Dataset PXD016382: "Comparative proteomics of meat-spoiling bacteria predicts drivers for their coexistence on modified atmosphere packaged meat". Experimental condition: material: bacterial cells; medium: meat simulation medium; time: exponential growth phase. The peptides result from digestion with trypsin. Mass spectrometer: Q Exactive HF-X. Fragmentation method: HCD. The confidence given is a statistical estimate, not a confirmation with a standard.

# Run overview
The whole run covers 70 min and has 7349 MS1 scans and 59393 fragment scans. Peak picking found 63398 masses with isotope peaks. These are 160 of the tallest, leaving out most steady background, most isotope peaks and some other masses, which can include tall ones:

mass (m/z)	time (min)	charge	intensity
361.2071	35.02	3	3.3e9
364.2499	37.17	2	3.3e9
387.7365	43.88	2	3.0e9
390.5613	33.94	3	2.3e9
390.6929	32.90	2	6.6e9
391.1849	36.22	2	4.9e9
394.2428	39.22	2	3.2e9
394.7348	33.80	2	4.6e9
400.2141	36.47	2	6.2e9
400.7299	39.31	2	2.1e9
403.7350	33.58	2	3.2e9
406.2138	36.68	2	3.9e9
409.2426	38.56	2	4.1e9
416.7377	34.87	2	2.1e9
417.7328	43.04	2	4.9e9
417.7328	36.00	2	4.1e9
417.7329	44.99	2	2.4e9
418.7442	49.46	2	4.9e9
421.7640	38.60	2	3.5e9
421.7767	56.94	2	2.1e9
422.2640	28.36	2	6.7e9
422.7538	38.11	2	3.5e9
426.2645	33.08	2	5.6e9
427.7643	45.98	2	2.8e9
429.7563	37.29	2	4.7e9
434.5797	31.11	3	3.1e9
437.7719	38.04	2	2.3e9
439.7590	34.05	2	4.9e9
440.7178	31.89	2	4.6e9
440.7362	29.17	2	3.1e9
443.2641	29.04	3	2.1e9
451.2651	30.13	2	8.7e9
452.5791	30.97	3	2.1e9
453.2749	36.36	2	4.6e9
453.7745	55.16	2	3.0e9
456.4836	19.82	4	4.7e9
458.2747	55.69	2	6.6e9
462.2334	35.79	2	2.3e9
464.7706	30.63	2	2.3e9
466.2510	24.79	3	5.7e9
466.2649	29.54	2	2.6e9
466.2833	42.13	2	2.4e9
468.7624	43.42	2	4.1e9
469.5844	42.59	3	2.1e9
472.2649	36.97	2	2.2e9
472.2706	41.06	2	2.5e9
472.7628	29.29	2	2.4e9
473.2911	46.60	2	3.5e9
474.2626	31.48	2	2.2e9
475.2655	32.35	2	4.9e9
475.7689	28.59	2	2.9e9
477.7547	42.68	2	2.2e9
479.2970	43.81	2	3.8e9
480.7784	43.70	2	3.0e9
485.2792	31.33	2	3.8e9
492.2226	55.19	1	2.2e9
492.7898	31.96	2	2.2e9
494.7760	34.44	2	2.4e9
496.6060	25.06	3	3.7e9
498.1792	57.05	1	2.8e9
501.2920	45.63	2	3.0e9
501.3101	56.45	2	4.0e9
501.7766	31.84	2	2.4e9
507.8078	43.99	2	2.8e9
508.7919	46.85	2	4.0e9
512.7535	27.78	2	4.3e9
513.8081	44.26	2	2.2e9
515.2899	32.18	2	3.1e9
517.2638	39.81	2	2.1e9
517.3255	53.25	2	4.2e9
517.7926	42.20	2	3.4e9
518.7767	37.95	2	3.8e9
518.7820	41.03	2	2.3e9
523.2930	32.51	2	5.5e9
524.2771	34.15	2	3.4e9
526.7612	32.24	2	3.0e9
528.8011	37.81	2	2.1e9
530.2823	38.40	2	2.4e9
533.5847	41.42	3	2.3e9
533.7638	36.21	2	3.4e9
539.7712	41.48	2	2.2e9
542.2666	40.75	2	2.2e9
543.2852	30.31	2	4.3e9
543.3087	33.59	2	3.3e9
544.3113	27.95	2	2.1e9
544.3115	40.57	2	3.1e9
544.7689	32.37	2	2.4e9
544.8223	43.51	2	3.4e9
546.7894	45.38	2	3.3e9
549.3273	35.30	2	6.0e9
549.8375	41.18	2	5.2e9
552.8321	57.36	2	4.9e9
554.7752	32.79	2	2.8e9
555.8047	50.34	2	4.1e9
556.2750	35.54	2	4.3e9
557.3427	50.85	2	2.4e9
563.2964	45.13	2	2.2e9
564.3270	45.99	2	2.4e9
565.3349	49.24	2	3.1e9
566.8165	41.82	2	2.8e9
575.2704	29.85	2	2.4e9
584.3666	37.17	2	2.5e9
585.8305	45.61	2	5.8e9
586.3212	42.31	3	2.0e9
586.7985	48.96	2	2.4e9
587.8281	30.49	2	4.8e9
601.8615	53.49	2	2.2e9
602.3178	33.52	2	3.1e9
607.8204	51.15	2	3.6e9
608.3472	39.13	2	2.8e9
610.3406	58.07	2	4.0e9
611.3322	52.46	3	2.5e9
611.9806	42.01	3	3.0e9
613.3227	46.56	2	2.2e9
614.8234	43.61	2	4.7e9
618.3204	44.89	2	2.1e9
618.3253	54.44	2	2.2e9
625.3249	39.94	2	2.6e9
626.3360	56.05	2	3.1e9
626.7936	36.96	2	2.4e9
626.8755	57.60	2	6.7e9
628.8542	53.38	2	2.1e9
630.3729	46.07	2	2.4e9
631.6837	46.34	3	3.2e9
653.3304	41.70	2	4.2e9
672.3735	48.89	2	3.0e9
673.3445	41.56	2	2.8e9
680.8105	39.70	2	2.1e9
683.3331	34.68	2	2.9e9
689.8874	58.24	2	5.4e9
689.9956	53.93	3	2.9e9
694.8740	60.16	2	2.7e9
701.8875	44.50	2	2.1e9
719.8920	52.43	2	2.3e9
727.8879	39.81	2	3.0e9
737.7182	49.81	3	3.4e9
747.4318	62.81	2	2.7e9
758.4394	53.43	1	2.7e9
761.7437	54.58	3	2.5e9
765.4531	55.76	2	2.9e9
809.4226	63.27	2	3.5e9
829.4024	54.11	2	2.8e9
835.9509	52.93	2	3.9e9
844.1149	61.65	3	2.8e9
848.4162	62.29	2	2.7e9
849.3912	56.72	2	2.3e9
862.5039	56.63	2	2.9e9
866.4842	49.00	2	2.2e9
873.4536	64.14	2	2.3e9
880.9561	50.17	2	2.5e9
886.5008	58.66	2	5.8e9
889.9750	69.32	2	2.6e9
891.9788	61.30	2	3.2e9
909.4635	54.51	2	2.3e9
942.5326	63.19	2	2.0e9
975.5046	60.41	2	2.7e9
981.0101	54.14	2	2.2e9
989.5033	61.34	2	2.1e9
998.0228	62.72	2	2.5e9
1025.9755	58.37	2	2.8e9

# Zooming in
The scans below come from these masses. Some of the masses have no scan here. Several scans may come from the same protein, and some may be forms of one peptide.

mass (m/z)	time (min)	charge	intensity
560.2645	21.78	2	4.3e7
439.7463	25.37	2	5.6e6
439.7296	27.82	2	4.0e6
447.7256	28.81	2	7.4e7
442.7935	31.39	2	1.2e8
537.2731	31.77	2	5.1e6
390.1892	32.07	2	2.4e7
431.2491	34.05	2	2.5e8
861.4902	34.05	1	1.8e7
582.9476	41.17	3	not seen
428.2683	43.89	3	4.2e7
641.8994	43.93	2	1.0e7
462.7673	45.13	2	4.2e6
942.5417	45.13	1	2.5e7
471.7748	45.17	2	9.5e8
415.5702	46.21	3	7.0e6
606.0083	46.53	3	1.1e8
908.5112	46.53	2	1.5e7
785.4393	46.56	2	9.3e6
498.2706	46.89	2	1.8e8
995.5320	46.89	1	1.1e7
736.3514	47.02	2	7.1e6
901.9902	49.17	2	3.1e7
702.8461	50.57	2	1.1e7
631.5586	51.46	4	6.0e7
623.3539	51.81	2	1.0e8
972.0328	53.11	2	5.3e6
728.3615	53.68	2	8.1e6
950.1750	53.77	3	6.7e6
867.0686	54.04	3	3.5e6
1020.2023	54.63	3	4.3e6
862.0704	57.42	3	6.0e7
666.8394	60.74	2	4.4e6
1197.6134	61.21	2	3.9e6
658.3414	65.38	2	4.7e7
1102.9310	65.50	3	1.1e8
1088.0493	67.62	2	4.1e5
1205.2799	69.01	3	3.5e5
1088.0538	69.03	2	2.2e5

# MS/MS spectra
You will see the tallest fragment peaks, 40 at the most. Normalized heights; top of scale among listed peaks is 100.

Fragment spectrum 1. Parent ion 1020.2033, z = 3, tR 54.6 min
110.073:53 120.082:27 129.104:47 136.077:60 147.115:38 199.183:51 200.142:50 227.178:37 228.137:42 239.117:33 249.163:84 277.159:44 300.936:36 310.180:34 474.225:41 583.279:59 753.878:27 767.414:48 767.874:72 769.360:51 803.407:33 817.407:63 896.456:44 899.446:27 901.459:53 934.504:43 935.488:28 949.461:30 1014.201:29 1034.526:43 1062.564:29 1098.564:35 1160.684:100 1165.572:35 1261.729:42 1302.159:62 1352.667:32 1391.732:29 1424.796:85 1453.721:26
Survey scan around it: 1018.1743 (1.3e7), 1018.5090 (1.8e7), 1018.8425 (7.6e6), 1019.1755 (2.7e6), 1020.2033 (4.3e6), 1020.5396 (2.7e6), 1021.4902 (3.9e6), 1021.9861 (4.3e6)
Assigned peaks:
m/z 110.073: immonium H
m/z 129.104: y1-H2O
m/z 136.077: immonium Y
m/z 147.115: y1
m/z 200.142: internal NL-CO
m/z 228.137: internal NL
m/z 249.163: a2
m/z 277.159: b2
m/z 310.180: y2
m/z 474.225: internal TDKE
m/z 767.874: b13++
m/z 817.407: b14++
m/z 934.504: b8
m/z 949.461: b16++
m/z 1014.201: parent-NH3+++
m/z 1062.564: y18++
m/z 1160.684: y10
m/z 1261.729: y11
m/z 1424.796: y12
Interpretation: YITDKELAN[+0.9840]GYQHVYTPVLSNLNLYK at M+1 (fair, 80%); alternatively YITDKELANGYQ[+0.9840]HVYTPVLSNLNLYK at M+1 (speculative, 5%)

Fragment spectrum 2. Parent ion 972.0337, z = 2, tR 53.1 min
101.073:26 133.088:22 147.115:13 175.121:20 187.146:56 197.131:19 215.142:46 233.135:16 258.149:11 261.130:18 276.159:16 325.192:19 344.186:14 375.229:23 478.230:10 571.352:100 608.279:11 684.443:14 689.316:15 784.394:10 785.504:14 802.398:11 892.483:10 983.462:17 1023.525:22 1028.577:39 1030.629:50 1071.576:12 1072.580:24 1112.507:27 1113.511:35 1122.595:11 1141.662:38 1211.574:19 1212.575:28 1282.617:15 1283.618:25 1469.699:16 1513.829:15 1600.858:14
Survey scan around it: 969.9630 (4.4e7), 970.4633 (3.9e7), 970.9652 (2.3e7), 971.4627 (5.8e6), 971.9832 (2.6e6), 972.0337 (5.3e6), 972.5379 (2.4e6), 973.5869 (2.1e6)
Assigned peaks:
m/z 101.073: immonium Q
m/z 147.115: y1
m/z 187.146: a2
m/z 197.131: b2-H2O
m/z 215.142: b2
m/z 258.149: y2-H2O
m/z 276.159: y2
m/z 325.192: b3-H2O
m/z 344.186: internal ETL
m/z 375.229: y3
m/z 571.352: y5
m/z 684.443: y6
m/z 689.316: b7
m/z 784.394: b8-H2O
m/z 802.398: b8
m/z 1028.577: y9
m/z 1141.662: y10
m/z 1513.829: y14
m/z 1600.858: y15
Interpretation: LTQSGSDIINETLPVVEK (firm, 99%)

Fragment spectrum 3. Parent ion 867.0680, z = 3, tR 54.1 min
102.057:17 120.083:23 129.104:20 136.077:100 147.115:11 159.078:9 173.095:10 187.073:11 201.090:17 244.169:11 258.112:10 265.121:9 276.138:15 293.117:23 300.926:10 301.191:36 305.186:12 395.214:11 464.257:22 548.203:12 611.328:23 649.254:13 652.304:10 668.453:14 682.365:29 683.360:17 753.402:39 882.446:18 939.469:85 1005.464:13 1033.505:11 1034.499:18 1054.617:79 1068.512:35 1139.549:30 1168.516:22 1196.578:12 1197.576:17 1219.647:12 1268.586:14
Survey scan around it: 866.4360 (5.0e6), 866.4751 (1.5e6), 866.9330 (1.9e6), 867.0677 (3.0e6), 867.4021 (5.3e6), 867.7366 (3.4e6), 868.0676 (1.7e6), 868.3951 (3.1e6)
Assigned peaks:
m/z 102.057: immonium E
m/z 120.083: immonium F
m/z 129.104: y1-H2O
m/z 136.077: immonium Y
m/z 147.115: y1
m/z 159.078: b2
m/z 173.095: internal EA-CO
m/z 187.073: internal EG
m/z 201.090: internal EA
m/z 244.169: y2
m/z 258.112: internal AEG
m/z 265.121: internal YE-CO
m/z 293.117: internal YE
m/z 301.191: y3
m/z 464.257: y4
m/z 611.328: y5
m/z 649.254: b6
m/z 682.365: y6
m/z 753.402: y7
m/z 882.446: y8
m/z 939.469: y9
m/z 1005.464: b9
m/z 1068.512: y10
m/z 1139.549: y11
m/z 1268.586: y12
Interpretation: SAM[+15.9949]DDLKLDYYEAEGEAAFYGPK (firm, 99%)

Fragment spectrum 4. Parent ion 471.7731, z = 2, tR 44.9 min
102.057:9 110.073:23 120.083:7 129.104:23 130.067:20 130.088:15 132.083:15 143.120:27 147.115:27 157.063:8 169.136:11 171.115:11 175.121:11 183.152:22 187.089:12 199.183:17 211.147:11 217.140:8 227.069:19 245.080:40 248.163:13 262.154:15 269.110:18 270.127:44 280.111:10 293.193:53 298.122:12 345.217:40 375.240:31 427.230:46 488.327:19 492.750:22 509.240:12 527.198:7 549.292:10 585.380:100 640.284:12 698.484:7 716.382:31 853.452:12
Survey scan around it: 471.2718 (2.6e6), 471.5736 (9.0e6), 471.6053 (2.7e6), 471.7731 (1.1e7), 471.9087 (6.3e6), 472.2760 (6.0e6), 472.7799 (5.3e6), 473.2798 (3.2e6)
Assigned peaks:
m/z 102.057: a1
m/z 175.121: y1
m/z 227.069: b2-H2O
m/z 245.080: b2
m/z 262.154: y2
m/z 293.193: y5++
m/z 375.240: y3
m/z 488.327: y4
m/z 585.380: y5
Interpretation: EDLPIISR (firm, 99%)

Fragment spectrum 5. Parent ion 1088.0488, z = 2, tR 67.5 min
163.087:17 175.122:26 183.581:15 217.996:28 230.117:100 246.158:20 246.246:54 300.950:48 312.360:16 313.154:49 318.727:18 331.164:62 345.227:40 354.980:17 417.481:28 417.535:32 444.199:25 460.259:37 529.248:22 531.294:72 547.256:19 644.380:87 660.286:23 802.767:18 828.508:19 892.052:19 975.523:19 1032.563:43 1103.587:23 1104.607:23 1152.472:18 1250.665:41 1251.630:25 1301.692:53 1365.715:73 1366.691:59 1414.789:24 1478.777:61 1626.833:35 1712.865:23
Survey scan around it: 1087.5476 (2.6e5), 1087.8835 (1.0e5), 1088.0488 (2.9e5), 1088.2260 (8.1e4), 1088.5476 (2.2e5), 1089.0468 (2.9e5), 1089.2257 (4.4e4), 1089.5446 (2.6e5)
Assigned peaks:
m/z 175.122: y1
m/z 230.117: b2
m/z 246.158: y2
m/z 313.154: b3-H2O
m/z 331.164: b3
m/z 345.227: y3
m/z 444.199: b4-H2O
m/z 460.259: y4
m/z 531.294: y5
m/z 644.380: y6
m/z 828.508: y8
m/z 975.523: y9
m/z 1103.587: y10
m/z 1250.665: y11
m/z 1301.692: y12-CH4SO
m/z 1365.715: y12
m/z 1414.789: y13-CH4SO
m/z 1478.777: y13
m/z 1712.865: y15
Interpretation: TQTMSFIDFQM[+15.9949]AILADVAR at M+1 (firm, 99%)

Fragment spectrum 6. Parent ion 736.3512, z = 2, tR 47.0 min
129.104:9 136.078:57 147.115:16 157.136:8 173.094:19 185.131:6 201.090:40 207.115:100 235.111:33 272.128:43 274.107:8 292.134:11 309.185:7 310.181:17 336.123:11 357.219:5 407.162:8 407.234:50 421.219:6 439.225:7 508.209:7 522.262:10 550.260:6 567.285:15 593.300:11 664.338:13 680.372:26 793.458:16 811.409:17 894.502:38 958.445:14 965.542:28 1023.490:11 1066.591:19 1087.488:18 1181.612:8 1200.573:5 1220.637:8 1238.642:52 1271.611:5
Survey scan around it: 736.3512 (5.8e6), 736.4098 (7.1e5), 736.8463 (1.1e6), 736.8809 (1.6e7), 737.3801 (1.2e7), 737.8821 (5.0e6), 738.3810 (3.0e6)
Assigned peaks:
m/z 129.104: y1-H2O
m/z 136.078: immonium Y
m/z 147.115: y1
m/z 157.136: internal AL-CO
m/z 173.094: a2
m/z 185.131: internal AL
m/z 201.090: b2
m/z 272.128: b3
m/z 310.181: y2
m/z 407.234: y3
m/z 522.262: y4
m/z 593.300: y5
m/z 664.338: y6
m/z 811.409: y7
m/z 958.445: y8
m/z 1023.490: y9-CH4SO
m/z 1087.488: y9
m/z 1200.573: y10
m/z 1271.611: y11
Interpretation: AEALEM[+15.9949]FAADPYK (firm, 99%)

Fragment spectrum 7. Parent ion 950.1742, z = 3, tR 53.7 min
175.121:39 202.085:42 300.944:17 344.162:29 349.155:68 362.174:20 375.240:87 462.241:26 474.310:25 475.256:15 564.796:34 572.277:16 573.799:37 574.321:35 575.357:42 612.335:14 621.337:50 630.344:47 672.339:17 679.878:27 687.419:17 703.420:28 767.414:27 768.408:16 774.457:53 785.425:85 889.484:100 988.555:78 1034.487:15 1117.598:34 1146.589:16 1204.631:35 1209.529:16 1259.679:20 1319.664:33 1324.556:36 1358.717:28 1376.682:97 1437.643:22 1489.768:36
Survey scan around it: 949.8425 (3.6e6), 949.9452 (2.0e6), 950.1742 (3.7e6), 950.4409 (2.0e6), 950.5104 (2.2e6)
Assigned peaks:
m/z 175.121: y1
m/z 344.162: internal QTN
m/z 362.174: internal PYT
m/z 375.240: y3
m/z 474.310: y4
m/z 564.796: b10-H2O++
m/z 573.799: b10++
m/z 575.357: y5
m/z 621.337: b11-H2O++
m/z 630.344: b11++
m/z 672.339: b6
m/z 679.878: b12++
m/z 687.419: internal PYTLVL
m/z 703.420: y6
m/z 767.414: b7-H2O
m/z 774.457: y7
m/z 785.425: b7
m/z 889.484: y8
m/z 988.555: y9
m/z 1117.598: y10
m/z 1146.589: b10
m/z 1204.631: y11
m/z 1259.679: b11
m/z 1319.664: y12
m/z 1376.682: y13
m/z 1489.768: y14
Interpretation: EAQTNKIPYTLVLGDSEVDAQTVTVR at M+1 (firm, 99%)

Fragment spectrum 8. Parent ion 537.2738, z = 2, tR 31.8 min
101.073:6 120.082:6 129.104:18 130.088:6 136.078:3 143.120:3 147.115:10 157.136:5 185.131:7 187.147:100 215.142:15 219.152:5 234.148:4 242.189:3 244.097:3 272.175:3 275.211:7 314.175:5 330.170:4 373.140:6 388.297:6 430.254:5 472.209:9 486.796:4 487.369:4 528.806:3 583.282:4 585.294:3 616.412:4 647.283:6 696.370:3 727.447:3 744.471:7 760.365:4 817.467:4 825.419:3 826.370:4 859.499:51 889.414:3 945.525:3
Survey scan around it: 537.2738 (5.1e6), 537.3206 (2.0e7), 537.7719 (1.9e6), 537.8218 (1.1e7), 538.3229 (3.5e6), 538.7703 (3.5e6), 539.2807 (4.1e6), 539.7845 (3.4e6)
Assigned peaks:
m/z 157.136: a2
m/z 185.131: b2
m/z 314.175: b3
m/z 583.282: y5-CH4SO
m/z 647.283: y5
m/z 696.370: y6-CH4SO
m/z 760.365: y6
m/z 825.419: y7-CH4SO
m/z 889.414: y7
Interpretation: IAELGMM[+15.9949]HR (tentative, 45%); alternatively IAELGM[+15.9949]MHR (tentative, 45%)
Localization is not certain.

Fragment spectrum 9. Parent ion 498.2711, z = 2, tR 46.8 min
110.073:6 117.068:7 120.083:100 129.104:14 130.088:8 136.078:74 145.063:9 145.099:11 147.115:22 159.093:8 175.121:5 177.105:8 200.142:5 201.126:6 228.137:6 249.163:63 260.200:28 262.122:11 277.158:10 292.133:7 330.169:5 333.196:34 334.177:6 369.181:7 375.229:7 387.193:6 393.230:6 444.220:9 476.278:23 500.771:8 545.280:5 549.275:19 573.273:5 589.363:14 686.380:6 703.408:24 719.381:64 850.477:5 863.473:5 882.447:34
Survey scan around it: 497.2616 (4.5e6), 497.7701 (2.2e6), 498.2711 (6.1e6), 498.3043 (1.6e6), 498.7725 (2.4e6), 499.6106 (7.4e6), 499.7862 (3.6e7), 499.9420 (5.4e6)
Assigned peaks:
m/z 129.104: y1-H2O
m/z 130.088: y1-NH3
m/z 136.078: immonium Y
m/z 147.115: y1
m/z 159.093: immonium W
m/z 201.126: internal IS
m/z 249.163: a2
m/z 277.158: b2
m/z 330.169: internal ISE
m/z 333.196: y2
m/z 334.177: b3
m/z 387.193: internal GISE
m/z 549.275: y4
m/z 719.381: y6
m/z 882.447: y7
Interpretation: IYGISEWK (good, 95%)
Apparently also in the isolation window: SGFNITDIK/2 at m/z 497.76, with b2 145.063, y2 260.200, b3 292.133, y3 375.229, y4 476.278, y5 589.363, y6 703.408, y7 850.477

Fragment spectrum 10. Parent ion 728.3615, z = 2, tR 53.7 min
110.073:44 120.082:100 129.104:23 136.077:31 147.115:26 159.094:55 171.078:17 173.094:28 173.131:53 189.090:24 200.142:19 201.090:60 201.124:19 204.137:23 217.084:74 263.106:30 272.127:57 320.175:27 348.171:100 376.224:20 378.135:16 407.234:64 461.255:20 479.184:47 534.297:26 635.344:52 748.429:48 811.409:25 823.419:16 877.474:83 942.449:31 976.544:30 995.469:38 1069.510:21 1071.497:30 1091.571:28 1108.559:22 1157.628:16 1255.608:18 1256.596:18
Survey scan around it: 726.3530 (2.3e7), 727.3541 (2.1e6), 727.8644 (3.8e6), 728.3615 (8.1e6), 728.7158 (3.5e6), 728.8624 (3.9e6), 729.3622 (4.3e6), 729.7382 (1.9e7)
Relative to scan 6, this peptide measures about 15.98 Da lighter. The peaks in common include that scan's b2, b3, y1, y3 and y7. Moved by the same mass: scan 6's y8 to 942.449, y9 to 1071.497, y11 to 1255.608.
Assigned peaks:
m/z 120.082: immonium F
m/z 129.104: y1-H2O
m/z 136.077: immonium Y
m/z 147.115: y1
m/z 173.094: a2
m/z 201.090: b2
m/z 272.127: b3
m/z 407.234: y3
m/z 811.409: y7
m/z 942.449: y8
m/z 1071.497: y9
m/z 1255.608: y11
Interpretation: AEALEMFAADPYK (good, 90%)
Apparently also in the isolation window: TDFDVELTSAGTAK/2 at m/z 727.86, with b2 217.084, y4 376.224, b4 479.184, y6 534.297, y7 635.344, y8 748.429, y9 877.474, y10 976.544, y11 1091.571

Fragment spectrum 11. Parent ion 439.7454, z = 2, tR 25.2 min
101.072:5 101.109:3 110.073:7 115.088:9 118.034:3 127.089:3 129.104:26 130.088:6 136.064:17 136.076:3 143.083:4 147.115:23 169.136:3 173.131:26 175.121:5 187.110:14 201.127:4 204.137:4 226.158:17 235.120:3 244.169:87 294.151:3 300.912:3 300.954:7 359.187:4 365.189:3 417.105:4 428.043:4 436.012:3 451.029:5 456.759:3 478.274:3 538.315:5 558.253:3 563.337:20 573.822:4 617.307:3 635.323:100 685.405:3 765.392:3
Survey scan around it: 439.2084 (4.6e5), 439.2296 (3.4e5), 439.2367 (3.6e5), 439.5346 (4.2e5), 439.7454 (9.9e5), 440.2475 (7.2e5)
Assigned peaks:
m/z 101.109: immonium K
m/z 129.104: y1-H2O
m/z 130.088: y1-NH3
m/z 136.076: immonium Y
m/z 147.115: y1
m/z 173.131: a2
m/z 201.127: b2
m/z 226.158: y2-H2O
m/z 244.169: y2
m/z 617.307: b5-H2O
m/z 635.323: b5
m/z 765.392: y6
Interpretation: LSYRDPK (firm, 98%)

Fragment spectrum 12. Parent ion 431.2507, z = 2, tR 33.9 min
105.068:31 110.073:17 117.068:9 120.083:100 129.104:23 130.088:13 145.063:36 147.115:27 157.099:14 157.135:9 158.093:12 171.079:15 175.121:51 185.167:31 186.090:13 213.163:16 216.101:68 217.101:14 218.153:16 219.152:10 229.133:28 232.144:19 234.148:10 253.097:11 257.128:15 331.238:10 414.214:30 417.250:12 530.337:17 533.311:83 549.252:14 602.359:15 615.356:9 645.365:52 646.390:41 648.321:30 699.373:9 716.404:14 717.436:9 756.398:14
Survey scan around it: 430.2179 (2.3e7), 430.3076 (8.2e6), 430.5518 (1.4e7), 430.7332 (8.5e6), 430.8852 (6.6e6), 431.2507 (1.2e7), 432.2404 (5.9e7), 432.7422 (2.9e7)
Assigned peaks:
m/z 117.068: a2
m/z 145.063: b2
m/z 158.093: y1-NH3
m/z 175.121: y1
m/z 216.101: b3
m/z 533.311: y5
m/z 717.436: y7
Interpretation: SGALTGLSR (firm, 98%)

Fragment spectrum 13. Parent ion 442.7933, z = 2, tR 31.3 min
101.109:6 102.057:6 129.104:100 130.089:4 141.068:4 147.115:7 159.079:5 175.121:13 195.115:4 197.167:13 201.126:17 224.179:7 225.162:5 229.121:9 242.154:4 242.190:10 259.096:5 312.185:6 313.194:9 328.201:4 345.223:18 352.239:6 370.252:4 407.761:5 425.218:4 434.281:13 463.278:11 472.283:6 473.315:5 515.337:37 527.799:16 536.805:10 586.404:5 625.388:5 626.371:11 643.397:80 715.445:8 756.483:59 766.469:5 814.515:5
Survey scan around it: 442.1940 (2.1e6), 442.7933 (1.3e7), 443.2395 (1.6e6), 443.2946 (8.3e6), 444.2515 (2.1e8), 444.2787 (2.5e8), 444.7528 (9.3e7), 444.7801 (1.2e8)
Assigned peaks:
m/z 101.109: a1
m/z 175.121: y1
m/z 224.179: b2-H2O
m/z 225.162: b2-NH3
m/z 242.154: internal LQ
m/z 242.190: b2
m/z 328.201: y3-NH3
m/z 352.239: b3-H2O
m/z 370.252: b3
m/z 434.281: parent-NH3++
m/z 515.337: y5
m/z 626.371: y6-NH3
m/z 643.397: y6
m/z 756.483: y7
Interpretation: KLQAVGLR (firm, 99%)

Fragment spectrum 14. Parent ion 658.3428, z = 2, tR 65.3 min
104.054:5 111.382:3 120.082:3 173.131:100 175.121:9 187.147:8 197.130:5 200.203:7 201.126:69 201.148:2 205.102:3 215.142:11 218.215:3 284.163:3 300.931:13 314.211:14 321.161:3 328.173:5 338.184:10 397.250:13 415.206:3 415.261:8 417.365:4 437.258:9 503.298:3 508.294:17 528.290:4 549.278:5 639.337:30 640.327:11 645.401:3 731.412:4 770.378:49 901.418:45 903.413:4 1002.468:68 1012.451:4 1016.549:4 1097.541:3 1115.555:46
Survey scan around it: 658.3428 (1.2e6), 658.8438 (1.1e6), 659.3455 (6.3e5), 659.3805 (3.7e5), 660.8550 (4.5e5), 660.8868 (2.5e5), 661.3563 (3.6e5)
Assigned peaks:
m/z 104.054: immonium M
m/z 173.131: a2
m/z 175.121: y1
m/z 187.147: internal LT-CO
m/z 197.130: internal LT-H2O
m/z 201.126: b2
m/z 215.142: internal LT
m/z 314.211: b3
m/z 321.161: y2-NH3
m/z 338.184: y2
m/z 397.250: b4-H2O
m/z 415.261: b4
m/z 437.258: y3
m/z 508.294: y4
m/z 528.290: b5-H2O
m/z 549.278: y9-H2O++
m/z 639.337: y5
m/z 770.378: y6
m/z 901.418: y7
m/z 1002.468: y8
m/z 1097.541: y9-H2O
m/z 1115.555: y9
Interpretation: SILTMMMAVYR (firm, 99%)

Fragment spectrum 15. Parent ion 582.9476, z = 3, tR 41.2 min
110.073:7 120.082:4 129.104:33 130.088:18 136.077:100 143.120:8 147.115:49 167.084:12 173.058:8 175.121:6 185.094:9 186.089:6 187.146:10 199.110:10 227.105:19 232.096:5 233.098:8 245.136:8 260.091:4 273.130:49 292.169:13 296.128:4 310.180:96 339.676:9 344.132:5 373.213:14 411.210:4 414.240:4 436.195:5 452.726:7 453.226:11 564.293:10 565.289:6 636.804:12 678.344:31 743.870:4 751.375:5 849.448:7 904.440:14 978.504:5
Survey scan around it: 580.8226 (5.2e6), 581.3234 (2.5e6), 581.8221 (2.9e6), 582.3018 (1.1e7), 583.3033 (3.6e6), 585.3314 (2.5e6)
Assigned peaks:
m/z 110.073: immonium H
m/z 120.082: immonium F
m/z 129.104: y1-H2O
m/z 130.088: y1-NH3
m/z 147.115: y1
m/z 233.098: a2
m/z 344.132: b3-H2O
m/z 373.213: y3
m/z 636.804: y11++
m/z 743.870: y13++
m/z 849.448: y7
Interpretation: EMTLNDGHTFVEPEK (good, 90%)

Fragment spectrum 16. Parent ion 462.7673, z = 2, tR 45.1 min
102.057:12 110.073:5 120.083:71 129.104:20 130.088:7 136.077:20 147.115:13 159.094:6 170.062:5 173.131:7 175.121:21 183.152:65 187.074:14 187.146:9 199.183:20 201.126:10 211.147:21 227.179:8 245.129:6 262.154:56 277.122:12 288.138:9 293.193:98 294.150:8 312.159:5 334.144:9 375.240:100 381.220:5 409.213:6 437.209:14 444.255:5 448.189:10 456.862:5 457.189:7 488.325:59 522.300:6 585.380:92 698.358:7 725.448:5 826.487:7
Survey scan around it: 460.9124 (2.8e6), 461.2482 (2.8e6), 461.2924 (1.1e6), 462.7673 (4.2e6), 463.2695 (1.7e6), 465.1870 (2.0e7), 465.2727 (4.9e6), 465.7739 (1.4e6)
Relative to scan 4, this peptide measures about 18.01 Da lighter. The peaks in common include that scan's y1, y2, y3, y4, y5 and y5++.
Assigned peaks:
m/z 102.057: a1
m/z 173.131: internal IS-CO
m/z 175.121: y1
m/z 183.152: internal LP-CO
m/z 199.183: internal II-CO
m/z 201.126: internal IS
m/z 211.147: internal LP
m/z 227.179: internal II
m/z 245.129: y2-NH3
m/z 262.154: y2
m/z 293.193: y5++
m/z 312.159: a3
m/z 375.240: y3
m/z 409.213: a4
m/z 437.209: b4
m/z 488.325: y4
m/z 585.380: y5
Interpretation: ED[-18.0106]LPIISR (tentative, 60%); alternatively E[-18.0106]DLPIISR (speculative, 30%)
Localization is not certain.

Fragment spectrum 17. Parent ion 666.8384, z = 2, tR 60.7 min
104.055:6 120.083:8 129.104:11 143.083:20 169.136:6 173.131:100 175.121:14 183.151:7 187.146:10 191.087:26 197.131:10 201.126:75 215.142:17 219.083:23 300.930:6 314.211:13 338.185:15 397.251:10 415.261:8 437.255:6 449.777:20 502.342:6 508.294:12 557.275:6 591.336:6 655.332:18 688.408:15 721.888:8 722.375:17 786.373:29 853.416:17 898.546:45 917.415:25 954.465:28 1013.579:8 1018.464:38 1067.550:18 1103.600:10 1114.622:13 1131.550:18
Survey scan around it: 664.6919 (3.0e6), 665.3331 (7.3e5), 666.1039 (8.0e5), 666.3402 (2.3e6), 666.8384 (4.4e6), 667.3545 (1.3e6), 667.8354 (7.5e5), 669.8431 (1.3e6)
Assigned peaks:
m/z 104.055: immonium M
m/z 173.131: a2
m/z 175.121: y1
m/z 187.146: internal LT-CO
m/z 191.087: internal M[+15.9949]A-CO
m/z 197.131: internal LT-H2O
m/z 201.126: b2
m/z 215.142: internal LT
m/z 219.083: internal M[+15.9949]A
m/z 314.211: b3
m/z 338.185: y2
m/z 397.251: b4-H2O
m/z 415.261: b4
m/z 437.255: y3
m/z 508.294: y4
m/z 557.275: y9-H2O++
m/z 591.336: y5-CH4SO
m/z 655.332: y5
m/z 722.375: y6-CH4SO
m/z 786.373: y6
m/z 853.416: y7-CH4SO
m/z 917.415: y7
m/z 954.465: y8-CH4SO
m/z 1018.464: y8
m/z 1067.550: y9-CH4SO
m/z 1131.550: y9
Interpretation: SILTMMM[+15.9949]AVYR at M+1 (good, 95%)

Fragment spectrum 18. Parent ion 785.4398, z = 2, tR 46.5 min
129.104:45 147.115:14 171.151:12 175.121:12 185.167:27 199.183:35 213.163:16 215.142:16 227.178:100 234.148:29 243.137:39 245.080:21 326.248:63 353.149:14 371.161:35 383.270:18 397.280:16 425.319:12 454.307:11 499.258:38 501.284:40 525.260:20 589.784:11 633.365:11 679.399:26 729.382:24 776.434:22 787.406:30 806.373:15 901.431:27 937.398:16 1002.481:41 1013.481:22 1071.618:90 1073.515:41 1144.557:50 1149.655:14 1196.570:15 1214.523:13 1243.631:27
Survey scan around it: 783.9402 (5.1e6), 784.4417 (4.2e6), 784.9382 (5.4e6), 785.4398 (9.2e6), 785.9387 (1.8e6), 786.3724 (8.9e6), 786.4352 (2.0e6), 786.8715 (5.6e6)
Assigned peaks:
m/z 129.104: y1-H2O
m/z 147.115: y1
m/z 234.148: y2
m/z 353.149: b4-H2O
m/z 371.161: b4
m/z 499.258: b5
m/z 633.365: y6
m/z 679.399: y13++
m/z 776.434: parent-H2O++
m/z 1071.618: y10
Interpretation: PDGTKPIEVAQSISK (good, 90%)

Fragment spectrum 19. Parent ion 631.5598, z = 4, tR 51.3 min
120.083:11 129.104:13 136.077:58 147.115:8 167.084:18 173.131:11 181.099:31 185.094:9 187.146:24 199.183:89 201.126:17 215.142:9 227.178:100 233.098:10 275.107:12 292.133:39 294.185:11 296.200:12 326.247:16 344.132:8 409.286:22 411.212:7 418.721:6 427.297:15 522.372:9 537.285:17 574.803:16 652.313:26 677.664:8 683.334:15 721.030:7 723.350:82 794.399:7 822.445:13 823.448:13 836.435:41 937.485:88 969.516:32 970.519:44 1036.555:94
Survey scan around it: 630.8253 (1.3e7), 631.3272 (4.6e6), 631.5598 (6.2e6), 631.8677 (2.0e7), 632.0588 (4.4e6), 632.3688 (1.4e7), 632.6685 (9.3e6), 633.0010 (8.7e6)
Assigned peaks:
m/z 120.083: immonium F
m/z 129.104: y1-H2O
m/z 147.115: y1
m/z 233.098: a2
m/z 294.185: y2
m/z 344.132: b3-H2O
m/z 574.803: y9++
m/z 683.334: y17+++
m/z 721.030: y18+++
m/z 794.399: y6
Interpretation: EMTLNDGHTFVEPEKIEEEFK at M+1 (good, 90%)

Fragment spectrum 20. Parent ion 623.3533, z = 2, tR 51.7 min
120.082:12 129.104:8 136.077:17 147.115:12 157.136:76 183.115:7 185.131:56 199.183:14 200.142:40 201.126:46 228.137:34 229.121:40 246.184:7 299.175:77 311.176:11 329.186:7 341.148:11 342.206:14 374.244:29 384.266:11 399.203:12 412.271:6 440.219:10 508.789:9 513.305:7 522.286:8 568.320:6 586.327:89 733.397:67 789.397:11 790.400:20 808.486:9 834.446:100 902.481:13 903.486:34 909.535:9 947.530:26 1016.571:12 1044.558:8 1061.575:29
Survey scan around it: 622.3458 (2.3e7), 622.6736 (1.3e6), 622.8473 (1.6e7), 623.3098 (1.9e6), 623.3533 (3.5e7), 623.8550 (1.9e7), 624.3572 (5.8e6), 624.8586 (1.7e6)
Assigned peaks:
m/z 120.082: immonium F
m/z 129.104: y1-H2O
m/z 147.115: y1
m/z 157.136: a2
m/z 185.131: b2
m/z 200.142: internal LN-CO
m/z 228.137: internal LN
m/z 246.184: y2
m/z 299.175: b3
m/z 311.176: internal NLT-H2O
m/z 329.186: internal NLT
m/z 341.148: internal PDGA
m/z 374.244: y4
m/z 440.219: internal PDGAV
m/z 513.305: b5
m/z 522.286: y10-H2O++
m/z 568.320: y6-H2O
m/z 586.327: y6
m/z 733.397: y7
m/z 834.446: y8
m/z 947.530: y9
m/z 1044.558: y10-NH3
m/z 1061.575: y10
Interpretation: ALNLTFPDGAVK (firm, 99%)

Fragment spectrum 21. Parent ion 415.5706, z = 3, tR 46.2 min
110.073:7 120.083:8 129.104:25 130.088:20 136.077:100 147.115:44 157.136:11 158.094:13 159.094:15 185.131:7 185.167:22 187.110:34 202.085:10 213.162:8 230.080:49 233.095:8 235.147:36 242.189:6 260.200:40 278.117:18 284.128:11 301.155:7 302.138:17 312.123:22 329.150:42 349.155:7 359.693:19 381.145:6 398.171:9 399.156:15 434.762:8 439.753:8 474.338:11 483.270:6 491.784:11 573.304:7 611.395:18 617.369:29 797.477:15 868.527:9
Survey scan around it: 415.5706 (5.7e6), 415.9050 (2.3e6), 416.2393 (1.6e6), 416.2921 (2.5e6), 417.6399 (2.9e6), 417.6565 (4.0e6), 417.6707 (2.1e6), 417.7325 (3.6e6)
Assigned peaks:
m/z 110.073: immonium H
m/z 129.104: y1-H2O
m/z 130.088: y1-NH3
m/z 136.077: immonium Y
m/z 147.115: y1
m/z 159.094: immonium W
m/z 235.147: a2
m/z 242.189: y2-H2O
m/z 260.200: y2
m/z 278.117: internal YN
m/z 349.155: internal YNA
m/z 434.762: y7++
m/z 474.338: y4
m/z 483.270: y8-NH3++
m/z 491.784: y8++
m/z 611.395: y5
m/z 797.477: y6
Interpretation: VYNAWHTLIK (firm, 99%)

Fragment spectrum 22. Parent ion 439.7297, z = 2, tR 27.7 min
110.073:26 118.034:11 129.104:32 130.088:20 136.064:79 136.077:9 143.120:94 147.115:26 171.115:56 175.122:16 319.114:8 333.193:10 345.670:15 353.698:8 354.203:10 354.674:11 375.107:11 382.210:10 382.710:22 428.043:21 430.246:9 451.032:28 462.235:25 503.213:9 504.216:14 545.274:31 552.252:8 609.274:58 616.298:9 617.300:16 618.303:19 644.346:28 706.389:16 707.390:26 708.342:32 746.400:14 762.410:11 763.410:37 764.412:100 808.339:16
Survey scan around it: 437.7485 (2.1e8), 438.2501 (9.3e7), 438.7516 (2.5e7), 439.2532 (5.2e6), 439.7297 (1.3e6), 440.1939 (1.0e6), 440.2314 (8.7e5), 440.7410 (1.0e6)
Assigned peaks:
m/z 143.120: a2
m/z 171.115: b2
m/z 175.122: y1
m/z 345.670: y6-H2O++
m/z 354.674: y6++
m/z 545.274: y5-CH4SO
m/z 552.252: y4
m/z 609.274: y5
m/z 644.346: y6-CH4SO
m/z 708.342: y6
Interpretation: GIVGTM[+15.9949]ER (firm, 99%)

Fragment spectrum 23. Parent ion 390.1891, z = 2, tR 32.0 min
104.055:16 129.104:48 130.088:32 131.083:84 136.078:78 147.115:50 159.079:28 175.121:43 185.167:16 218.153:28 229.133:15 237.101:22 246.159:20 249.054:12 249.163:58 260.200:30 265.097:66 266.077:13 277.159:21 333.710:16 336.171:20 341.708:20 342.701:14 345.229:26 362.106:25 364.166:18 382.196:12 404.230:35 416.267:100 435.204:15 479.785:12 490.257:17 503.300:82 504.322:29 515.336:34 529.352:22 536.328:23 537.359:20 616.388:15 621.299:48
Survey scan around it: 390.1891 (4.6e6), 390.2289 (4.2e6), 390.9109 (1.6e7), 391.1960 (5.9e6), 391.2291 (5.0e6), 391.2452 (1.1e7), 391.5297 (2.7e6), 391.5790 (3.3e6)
Assigned peaks:
m/z 104.055: immonium M
m/z 129.104: y1-H2O
m/z 130.088: y1-NH3
m/z 131.083: a2
m/z 147.115: y1
m/z 159.079: b2
m/z 260.200: y2
m/z 362.106: internal MDD
m/z 490.257: y4
m/z 621.299: y5
Interpretation: SAMDDLK (firm, 99%)

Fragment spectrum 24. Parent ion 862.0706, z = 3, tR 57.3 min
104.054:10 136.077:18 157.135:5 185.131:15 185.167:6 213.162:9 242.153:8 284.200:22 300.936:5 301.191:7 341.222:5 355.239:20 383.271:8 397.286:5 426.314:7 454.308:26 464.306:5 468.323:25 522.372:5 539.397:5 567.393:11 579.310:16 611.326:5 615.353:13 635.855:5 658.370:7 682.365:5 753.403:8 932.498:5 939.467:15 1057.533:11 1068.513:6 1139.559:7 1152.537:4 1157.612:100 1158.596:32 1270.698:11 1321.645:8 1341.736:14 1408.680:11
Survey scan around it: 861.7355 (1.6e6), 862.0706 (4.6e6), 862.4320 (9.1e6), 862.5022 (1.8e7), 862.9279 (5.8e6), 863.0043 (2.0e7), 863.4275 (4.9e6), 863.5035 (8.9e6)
Assigned peaks:
m/z 104.054: immonium M
m/z 136.077: immonium Y
m/z 301.191: y3
m/z 611.326: y5
m/z 682.365: y6
m/z 753.403: y7
m/z 939.467: y9
m/z 1068.513: y10
m/z 1139.559: y11
m/z 1152.537: b10
Interpretation: SAMDDLKLDYYEAEGEAAFYGPK at M+1 (good, 90%)

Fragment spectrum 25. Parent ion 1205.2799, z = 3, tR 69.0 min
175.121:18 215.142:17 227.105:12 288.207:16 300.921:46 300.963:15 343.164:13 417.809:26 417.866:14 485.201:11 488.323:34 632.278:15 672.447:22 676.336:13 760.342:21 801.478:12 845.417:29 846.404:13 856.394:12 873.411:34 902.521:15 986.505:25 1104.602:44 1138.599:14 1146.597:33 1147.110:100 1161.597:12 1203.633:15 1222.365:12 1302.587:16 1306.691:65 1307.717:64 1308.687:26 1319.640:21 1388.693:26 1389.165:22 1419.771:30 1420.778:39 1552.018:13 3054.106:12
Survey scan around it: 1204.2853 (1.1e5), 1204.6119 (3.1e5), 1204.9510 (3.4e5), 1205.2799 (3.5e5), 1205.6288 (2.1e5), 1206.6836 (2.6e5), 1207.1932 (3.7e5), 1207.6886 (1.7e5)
Assigned peaks:
m/z 175.121: y1
m/z 288.207: y2
m/z 343.164: b3
m/z 488.323: y4
m/z 672.447: y6
m/z 676.336: b6
m/z 801.478: y7
m/z 846.404: b8-H2O
m/z 902.521: y8
m/z 1104.602: y10
m/z 1138.599: y21-NH3++
m/z 1147.110: y21++
m/z 1203.633: y22++
m/z 1306.691: y12
m/z 1308.687: y24-H2O++
m/z 1319.640: b12
m/z 1419.771: y13
m/z 1420.778: y13 iso1
Interpretation: LNDAYVGMNDIIPESGN[+0.9840]FQLITTSDTEALSLLR at M+2 (tentative, 50%); alternatively LNDAYVGMNDIIPESGNFQLITTSDTEALSLLR at M+3 (speculative, 20%); alternatively LNDAYVGMNDIIPESGNFQ[+0.9840]LITTSDTEALSLLR at M+2 (speculative, 15%); alternatively other (speculative, 15%)
A deamidated peptide is hard to tell from a heavier isotope of the unmodified one.

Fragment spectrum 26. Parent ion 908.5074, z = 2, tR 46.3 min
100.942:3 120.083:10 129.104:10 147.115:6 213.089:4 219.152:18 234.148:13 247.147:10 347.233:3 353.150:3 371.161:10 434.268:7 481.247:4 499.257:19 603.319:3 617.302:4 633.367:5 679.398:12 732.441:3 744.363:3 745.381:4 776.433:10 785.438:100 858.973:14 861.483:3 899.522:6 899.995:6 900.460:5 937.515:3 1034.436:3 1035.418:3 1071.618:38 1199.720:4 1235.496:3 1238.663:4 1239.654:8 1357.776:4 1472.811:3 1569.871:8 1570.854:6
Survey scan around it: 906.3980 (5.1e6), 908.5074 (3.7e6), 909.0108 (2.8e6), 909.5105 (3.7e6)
Compared with scan 18, this peptide measures about 246.14 Da heavier. The peaks in common include that scan's y1, y2, y6, y10 and y13++. Shifted by that mass: scan 18's b4 to 617.302 (b6 here).
Assigned peaks:
m/z 120.083: immonium F
m/z 129.104: y1-H2O
m/z 147.115: y1
m/z 213.089: internal PD
m/z 219.152: a2
m/z 234.148: y2
m/z 247.147: b2
m/z 347.233: y3
m/z 371.161: internal PDGT
m/z 434.268: y4
m/z 499.257: internal PDGTK
m/z 617.302: b6
m/z 633.367: y6
m/z 679.398: y13++
m/z 732.441: y7
m/z 776.433: y15-H2O++
m/z 785.438: y15++
m/z 858.973: y16++
m/z 861.483: y8
m/z 899.995: parent-NH3++
m/z 937.515: b9-H2O
m/z 1071.618: y10
m/z 1199.720: y11
m/z 1357.776: y13
m/z 1472.811: y14
m/z 1569.871: y15
Interpretation: VFPDGTKPIEVAQSISK (firm, 99%)

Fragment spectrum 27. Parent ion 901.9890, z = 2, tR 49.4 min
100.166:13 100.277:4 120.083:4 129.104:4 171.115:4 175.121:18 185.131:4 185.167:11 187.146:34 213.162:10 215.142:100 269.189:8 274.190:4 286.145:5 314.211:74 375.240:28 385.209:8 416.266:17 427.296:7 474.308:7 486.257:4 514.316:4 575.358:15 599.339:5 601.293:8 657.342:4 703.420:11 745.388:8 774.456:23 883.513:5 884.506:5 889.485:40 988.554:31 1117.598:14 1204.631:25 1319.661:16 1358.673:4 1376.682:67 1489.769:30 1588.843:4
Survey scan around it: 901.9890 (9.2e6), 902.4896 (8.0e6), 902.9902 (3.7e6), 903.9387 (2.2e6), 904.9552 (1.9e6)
Assigned peaks:
m/z 171.115: internal LG
m/z 175.121: y1
m/z 185.167: internal LV-CO
m/z 187.146: a2
m/z 213.162: internal LV
m/z 215.142: b2
m/z 274.190: y2
m/z 286.145: internal LGD
m/z 314.211: b3
m/z 375.240: y3
m/z 427.296: b4
m/z 474.308: y4
m/z 575.358: y5
m/z 703.420: y6
m/z 745.388: y14++
m/z 774.456: y7
m/z 889.485: y8
m/z 988.554: y9
m/z 1117.598: y10
m/z 1204.631: y11
m/z 1319.661: y12
m/z 1358.673: y13-H2O
m/z 1376.682: y13
m/z 1489.769: y14
m/z 1588.843: y15
Interpretation: TLVLGDSEVDAQTVTVR (firm, 99%)

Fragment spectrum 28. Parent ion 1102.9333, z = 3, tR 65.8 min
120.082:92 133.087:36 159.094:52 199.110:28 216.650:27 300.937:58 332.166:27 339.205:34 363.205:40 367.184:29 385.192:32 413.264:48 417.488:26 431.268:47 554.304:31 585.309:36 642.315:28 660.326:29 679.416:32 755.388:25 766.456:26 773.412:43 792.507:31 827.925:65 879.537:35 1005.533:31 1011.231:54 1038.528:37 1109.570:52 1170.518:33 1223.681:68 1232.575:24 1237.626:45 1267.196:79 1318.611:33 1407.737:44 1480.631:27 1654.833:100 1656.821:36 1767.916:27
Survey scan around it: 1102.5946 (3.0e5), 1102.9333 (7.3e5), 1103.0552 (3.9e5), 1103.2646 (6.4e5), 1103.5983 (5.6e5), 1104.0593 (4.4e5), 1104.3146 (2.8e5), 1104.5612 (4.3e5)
Assigned peaks:
m/z 120.082: immonium F
m/z 159.094: immonium W
m/z 199.110: internal PT
m/z 339.205: internal PLQ
m/z 367.184: internal PTW-H2O
m/z 385.192: internal PTW
m/z 431.268: y4
m/z 585.309: internal PTWLS
m/z 642.315: b6-H2O
m/z 660.326: b6
m/z 773.412: b7
m/z 827.925: y16++
m/z 1223.681: y23++
m/z 1267.196: y24++
m/z 1654.833: y16
m/z 1767.916: y17
Interpretation: GAFPTWLSPLQVQIIPVNLGAHGEYADGVQK at M+1 (tentative, 60%); alternatively other (tentative, 40%)

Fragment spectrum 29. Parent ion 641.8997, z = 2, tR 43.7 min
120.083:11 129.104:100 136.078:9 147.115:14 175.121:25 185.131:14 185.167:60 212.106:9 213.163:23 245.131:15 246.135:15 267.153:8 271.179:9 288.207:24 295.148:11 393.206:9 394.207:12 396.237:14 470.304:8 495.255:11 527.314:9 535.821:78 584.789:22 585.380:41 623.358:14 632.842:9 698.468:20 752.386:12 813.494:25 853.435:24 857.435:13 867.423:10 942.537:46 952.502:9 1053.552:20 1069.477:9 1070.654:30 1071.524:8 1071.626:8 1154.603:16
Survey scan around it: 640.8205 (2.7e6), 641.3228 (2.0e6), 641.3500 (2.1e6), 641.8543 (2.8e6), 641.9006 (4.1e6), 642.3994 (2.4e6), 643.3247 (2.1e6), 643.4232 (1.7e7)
Assigned peaks:
m/z 175.121: y1
m/z 185.167: a2
m/z 213.163: b2
m/z 470.304: b4
m/z 535.821: y9++
m/z 585.380: y5
m/z 698.468: y6
m/z 813.494: y7
m/z 942.537: y8
Interpretation: IVKEDLPIISR (firm, 99%)

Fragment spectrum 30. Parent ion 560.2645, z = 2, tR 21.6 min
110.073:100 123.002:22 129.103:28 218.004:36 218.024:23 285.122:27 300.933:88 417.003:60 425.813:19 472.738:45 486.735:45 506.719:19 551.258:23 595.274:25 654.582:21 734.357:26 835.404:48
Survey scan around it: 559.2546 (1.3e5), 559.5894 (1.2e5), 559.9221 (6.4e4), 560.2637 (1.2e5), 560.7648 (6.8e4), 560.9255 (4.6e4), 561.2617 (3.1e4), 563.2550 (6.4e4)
Assigned peaks:
m/z 110.073: immonium H
m/z 285.122: y2
m/z 486.735: b8++
m/z 551.258: parent-H2O++
m/z 734.357: b6
m/z 835.404: b7
Interpretation: YSRPTETHE (tentative, 60%); alternatively other (tentative, 40%)

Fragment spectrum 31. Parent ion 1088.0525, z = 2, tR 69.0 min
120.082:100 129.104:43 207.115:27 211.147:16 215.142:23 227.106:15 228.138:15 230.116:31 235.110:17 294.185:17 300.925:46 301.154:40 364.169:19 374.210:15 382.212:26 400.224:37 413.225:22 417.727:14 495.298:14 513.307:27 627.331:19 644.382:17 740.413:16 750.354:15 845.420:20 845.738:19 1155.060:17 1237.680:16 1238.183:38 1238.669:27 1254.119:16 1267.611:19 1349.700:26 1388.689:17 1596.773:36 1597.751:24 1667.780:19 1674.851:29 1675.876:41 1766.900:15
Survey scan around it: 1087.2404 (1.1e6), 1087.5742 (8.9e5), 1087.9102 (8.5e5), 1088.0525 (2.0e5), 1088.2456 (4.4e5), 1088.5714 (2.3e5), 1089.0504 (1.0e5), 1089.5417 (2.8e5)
Assigned peaks: no ion series assigned
Interpretation: no confident match

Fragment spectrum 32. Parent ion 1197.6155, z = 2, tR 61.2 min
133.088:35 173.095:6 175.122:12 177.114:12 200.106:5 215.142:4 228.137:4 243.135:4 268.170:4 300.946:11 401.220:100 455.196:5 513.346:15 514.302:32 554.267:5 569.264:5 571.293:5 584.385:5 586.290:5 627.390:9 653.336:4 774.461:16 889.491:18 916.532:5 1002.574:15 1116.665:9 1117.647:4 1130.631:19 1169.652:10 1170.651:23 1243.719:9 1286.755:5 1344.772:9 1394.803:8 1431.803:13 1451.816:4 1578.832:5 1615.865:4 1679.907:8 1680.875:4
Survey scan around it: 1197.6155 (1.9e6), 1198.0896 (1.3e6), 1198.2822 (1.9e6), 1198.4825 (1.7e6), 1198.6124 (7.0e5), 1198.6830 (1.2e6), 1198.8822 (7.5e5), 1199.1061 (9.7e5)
Assigned peaks:
m/z 173.095: b2
m/z 175.122: y1
m/z 215.142: internal TI
m/z 268.170: b3-H2O
m/z 401.220: y3
m/z 514.302: y4
m/z 569.264: b6-NH3
m/z 586.290: b6
m/z 627.390: y5
m/z 774.461: y6
m/z 889.491: y7
m/z 1002.574: y8
m/z 1130.631: y9
m/z 1243.719: y10
m/z 1344.772: y11
m/z 1431.803: y12
m/z 1578.832: y13
Interpretation: TALGNEETM[+15.9949]STIQLDFLLPER (firm, 99%)

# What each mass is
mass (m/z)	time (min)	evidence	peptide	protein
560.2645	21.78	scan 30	YSRPTETHE (uncertain)	thrS, if the peptide is right
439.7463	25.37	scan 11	LSYRDPK	thrS
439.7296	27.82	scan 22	GIVGTM[+15.9949]ER	thrS
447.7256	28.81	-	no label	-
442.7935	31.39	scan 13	KLQAVGLR	thrS
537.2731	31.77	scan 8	IAELGMM[+15.9949]HR (site uncertain)	thrS
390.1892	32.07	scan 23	SAMDDLK	thrS
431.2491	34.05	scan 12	SGALTGLSR	thrS
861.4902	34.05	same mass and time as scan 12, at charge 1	SGALTGLSR	thrS
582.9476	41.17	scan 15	EMTLNDGHTFVEPEK	thrS
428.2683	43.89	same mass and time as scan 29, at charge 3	IVKEDLPIISR	thrS
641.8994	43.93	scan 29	IVKEDLPIISR	thrS
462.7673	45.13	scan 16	ED[-18.0106]LPIISR (site uncertain)	thrS
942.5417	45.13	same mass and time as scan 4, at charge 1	EDLPIISR	thrS
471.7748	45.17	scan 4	EDLPIISR	thrS
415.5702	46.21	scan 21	VYNAWHTLIK	HTH-type transcriptional regulator SarZ (A0A9Q3SWE0)
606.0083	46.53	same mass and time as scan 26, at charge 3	VFPDGTKPIEVAQSISK	thrS
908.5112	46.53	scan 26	VFPDGTKPIEVAQSISK	thrS
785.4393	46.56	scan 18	PDGTKPIEVAQSISK	thrS
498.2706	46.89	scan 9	IYGISEWK	thrS
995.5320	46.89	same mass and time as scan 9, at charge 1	IYGISEWK	thrS
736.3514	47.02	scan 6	AEALEM[+15.9949]FAADPYK	thrS
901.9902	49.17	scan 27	TLVLGDSEVDAQTVTVR	thrS
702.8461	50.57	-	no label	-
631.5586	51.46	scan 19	EMTLNDGHTFVEPEKIEEEFK at M+1	thrS
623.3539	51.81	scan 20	ALNLTFPDGAVK	thrS
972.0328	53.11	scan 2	LTQSGSDIINETLPVVEK	HTH-type transcriptional regulator SarZ (A0A9Q3SWE0)
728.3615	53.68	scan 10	AEALEMFAADPYK	thrS
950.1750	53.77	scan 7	EAQTNKIPYTLVLGDSEVDAQTVTVR at M+1	thrS
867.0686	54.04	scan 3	SAM[+15.9949]DDLKLDYYEAEGEAAFYGPK	thrS
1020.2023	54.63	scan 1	YITDKELAN[+0.9840]GYQHVYTPVLSNLNLYK at M+1 (uncertain)	thrS
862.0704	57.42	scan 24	SAMDDLKLDYYEAEGEAAFYGPK at M+1	thrS
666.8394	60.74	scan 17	SILTMMM[+15.9949]AVYR at M+1	thrS
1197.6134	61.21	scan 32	TALGNEETM[+15.9949]STIQLDFLLPER	thrS
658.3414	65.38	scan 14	SILTMMMAVYR	thrS
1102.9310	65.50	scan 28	GAFPTWLSPLQVQIIPVNLGAHGEYADGVQK at M+1 (uncertain)	thrS, if the peptide is right
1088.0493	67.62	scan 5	TQTMSFIDFQM[+15.9949]AILADVAR at M+1	thrS
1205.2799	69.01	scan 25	LNDAYVGMNDIIPESGN[+0.9840]FQLITTSDTEALSLLR at M+2 (uncertain)	thrS
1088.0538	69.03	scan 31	no label	-

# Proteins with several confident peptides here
- Scans 1, 3, 4, 5, 6, 7, 8, 9, 10, 11, 12, 13, 14, 15, 16, 17, 18, 19, 20, 22, 23, 24, 25, 26, 27, 29 and 32: 23 peptides of Threonine--tRNA ligase (thrS, A0A9Q3T008). These scans cover residues 3-31, 42-74, 133-143, 148-160, 221-228, 284-309, 361-369, 373-381, 384-415, 426-432, 453-475, 482-502, 524-531, 573-580, 596-621 and 628-646 of its 655 residues. Scans 28 and 30 may belong here too.
- Scans 2 and 21: 2 peptides of HTH-type transcriptional regulator SarZ (C122C_0637, A0A9Q3SWE0). These scans cover residues 24-33 and 107-124 of its 153 residues.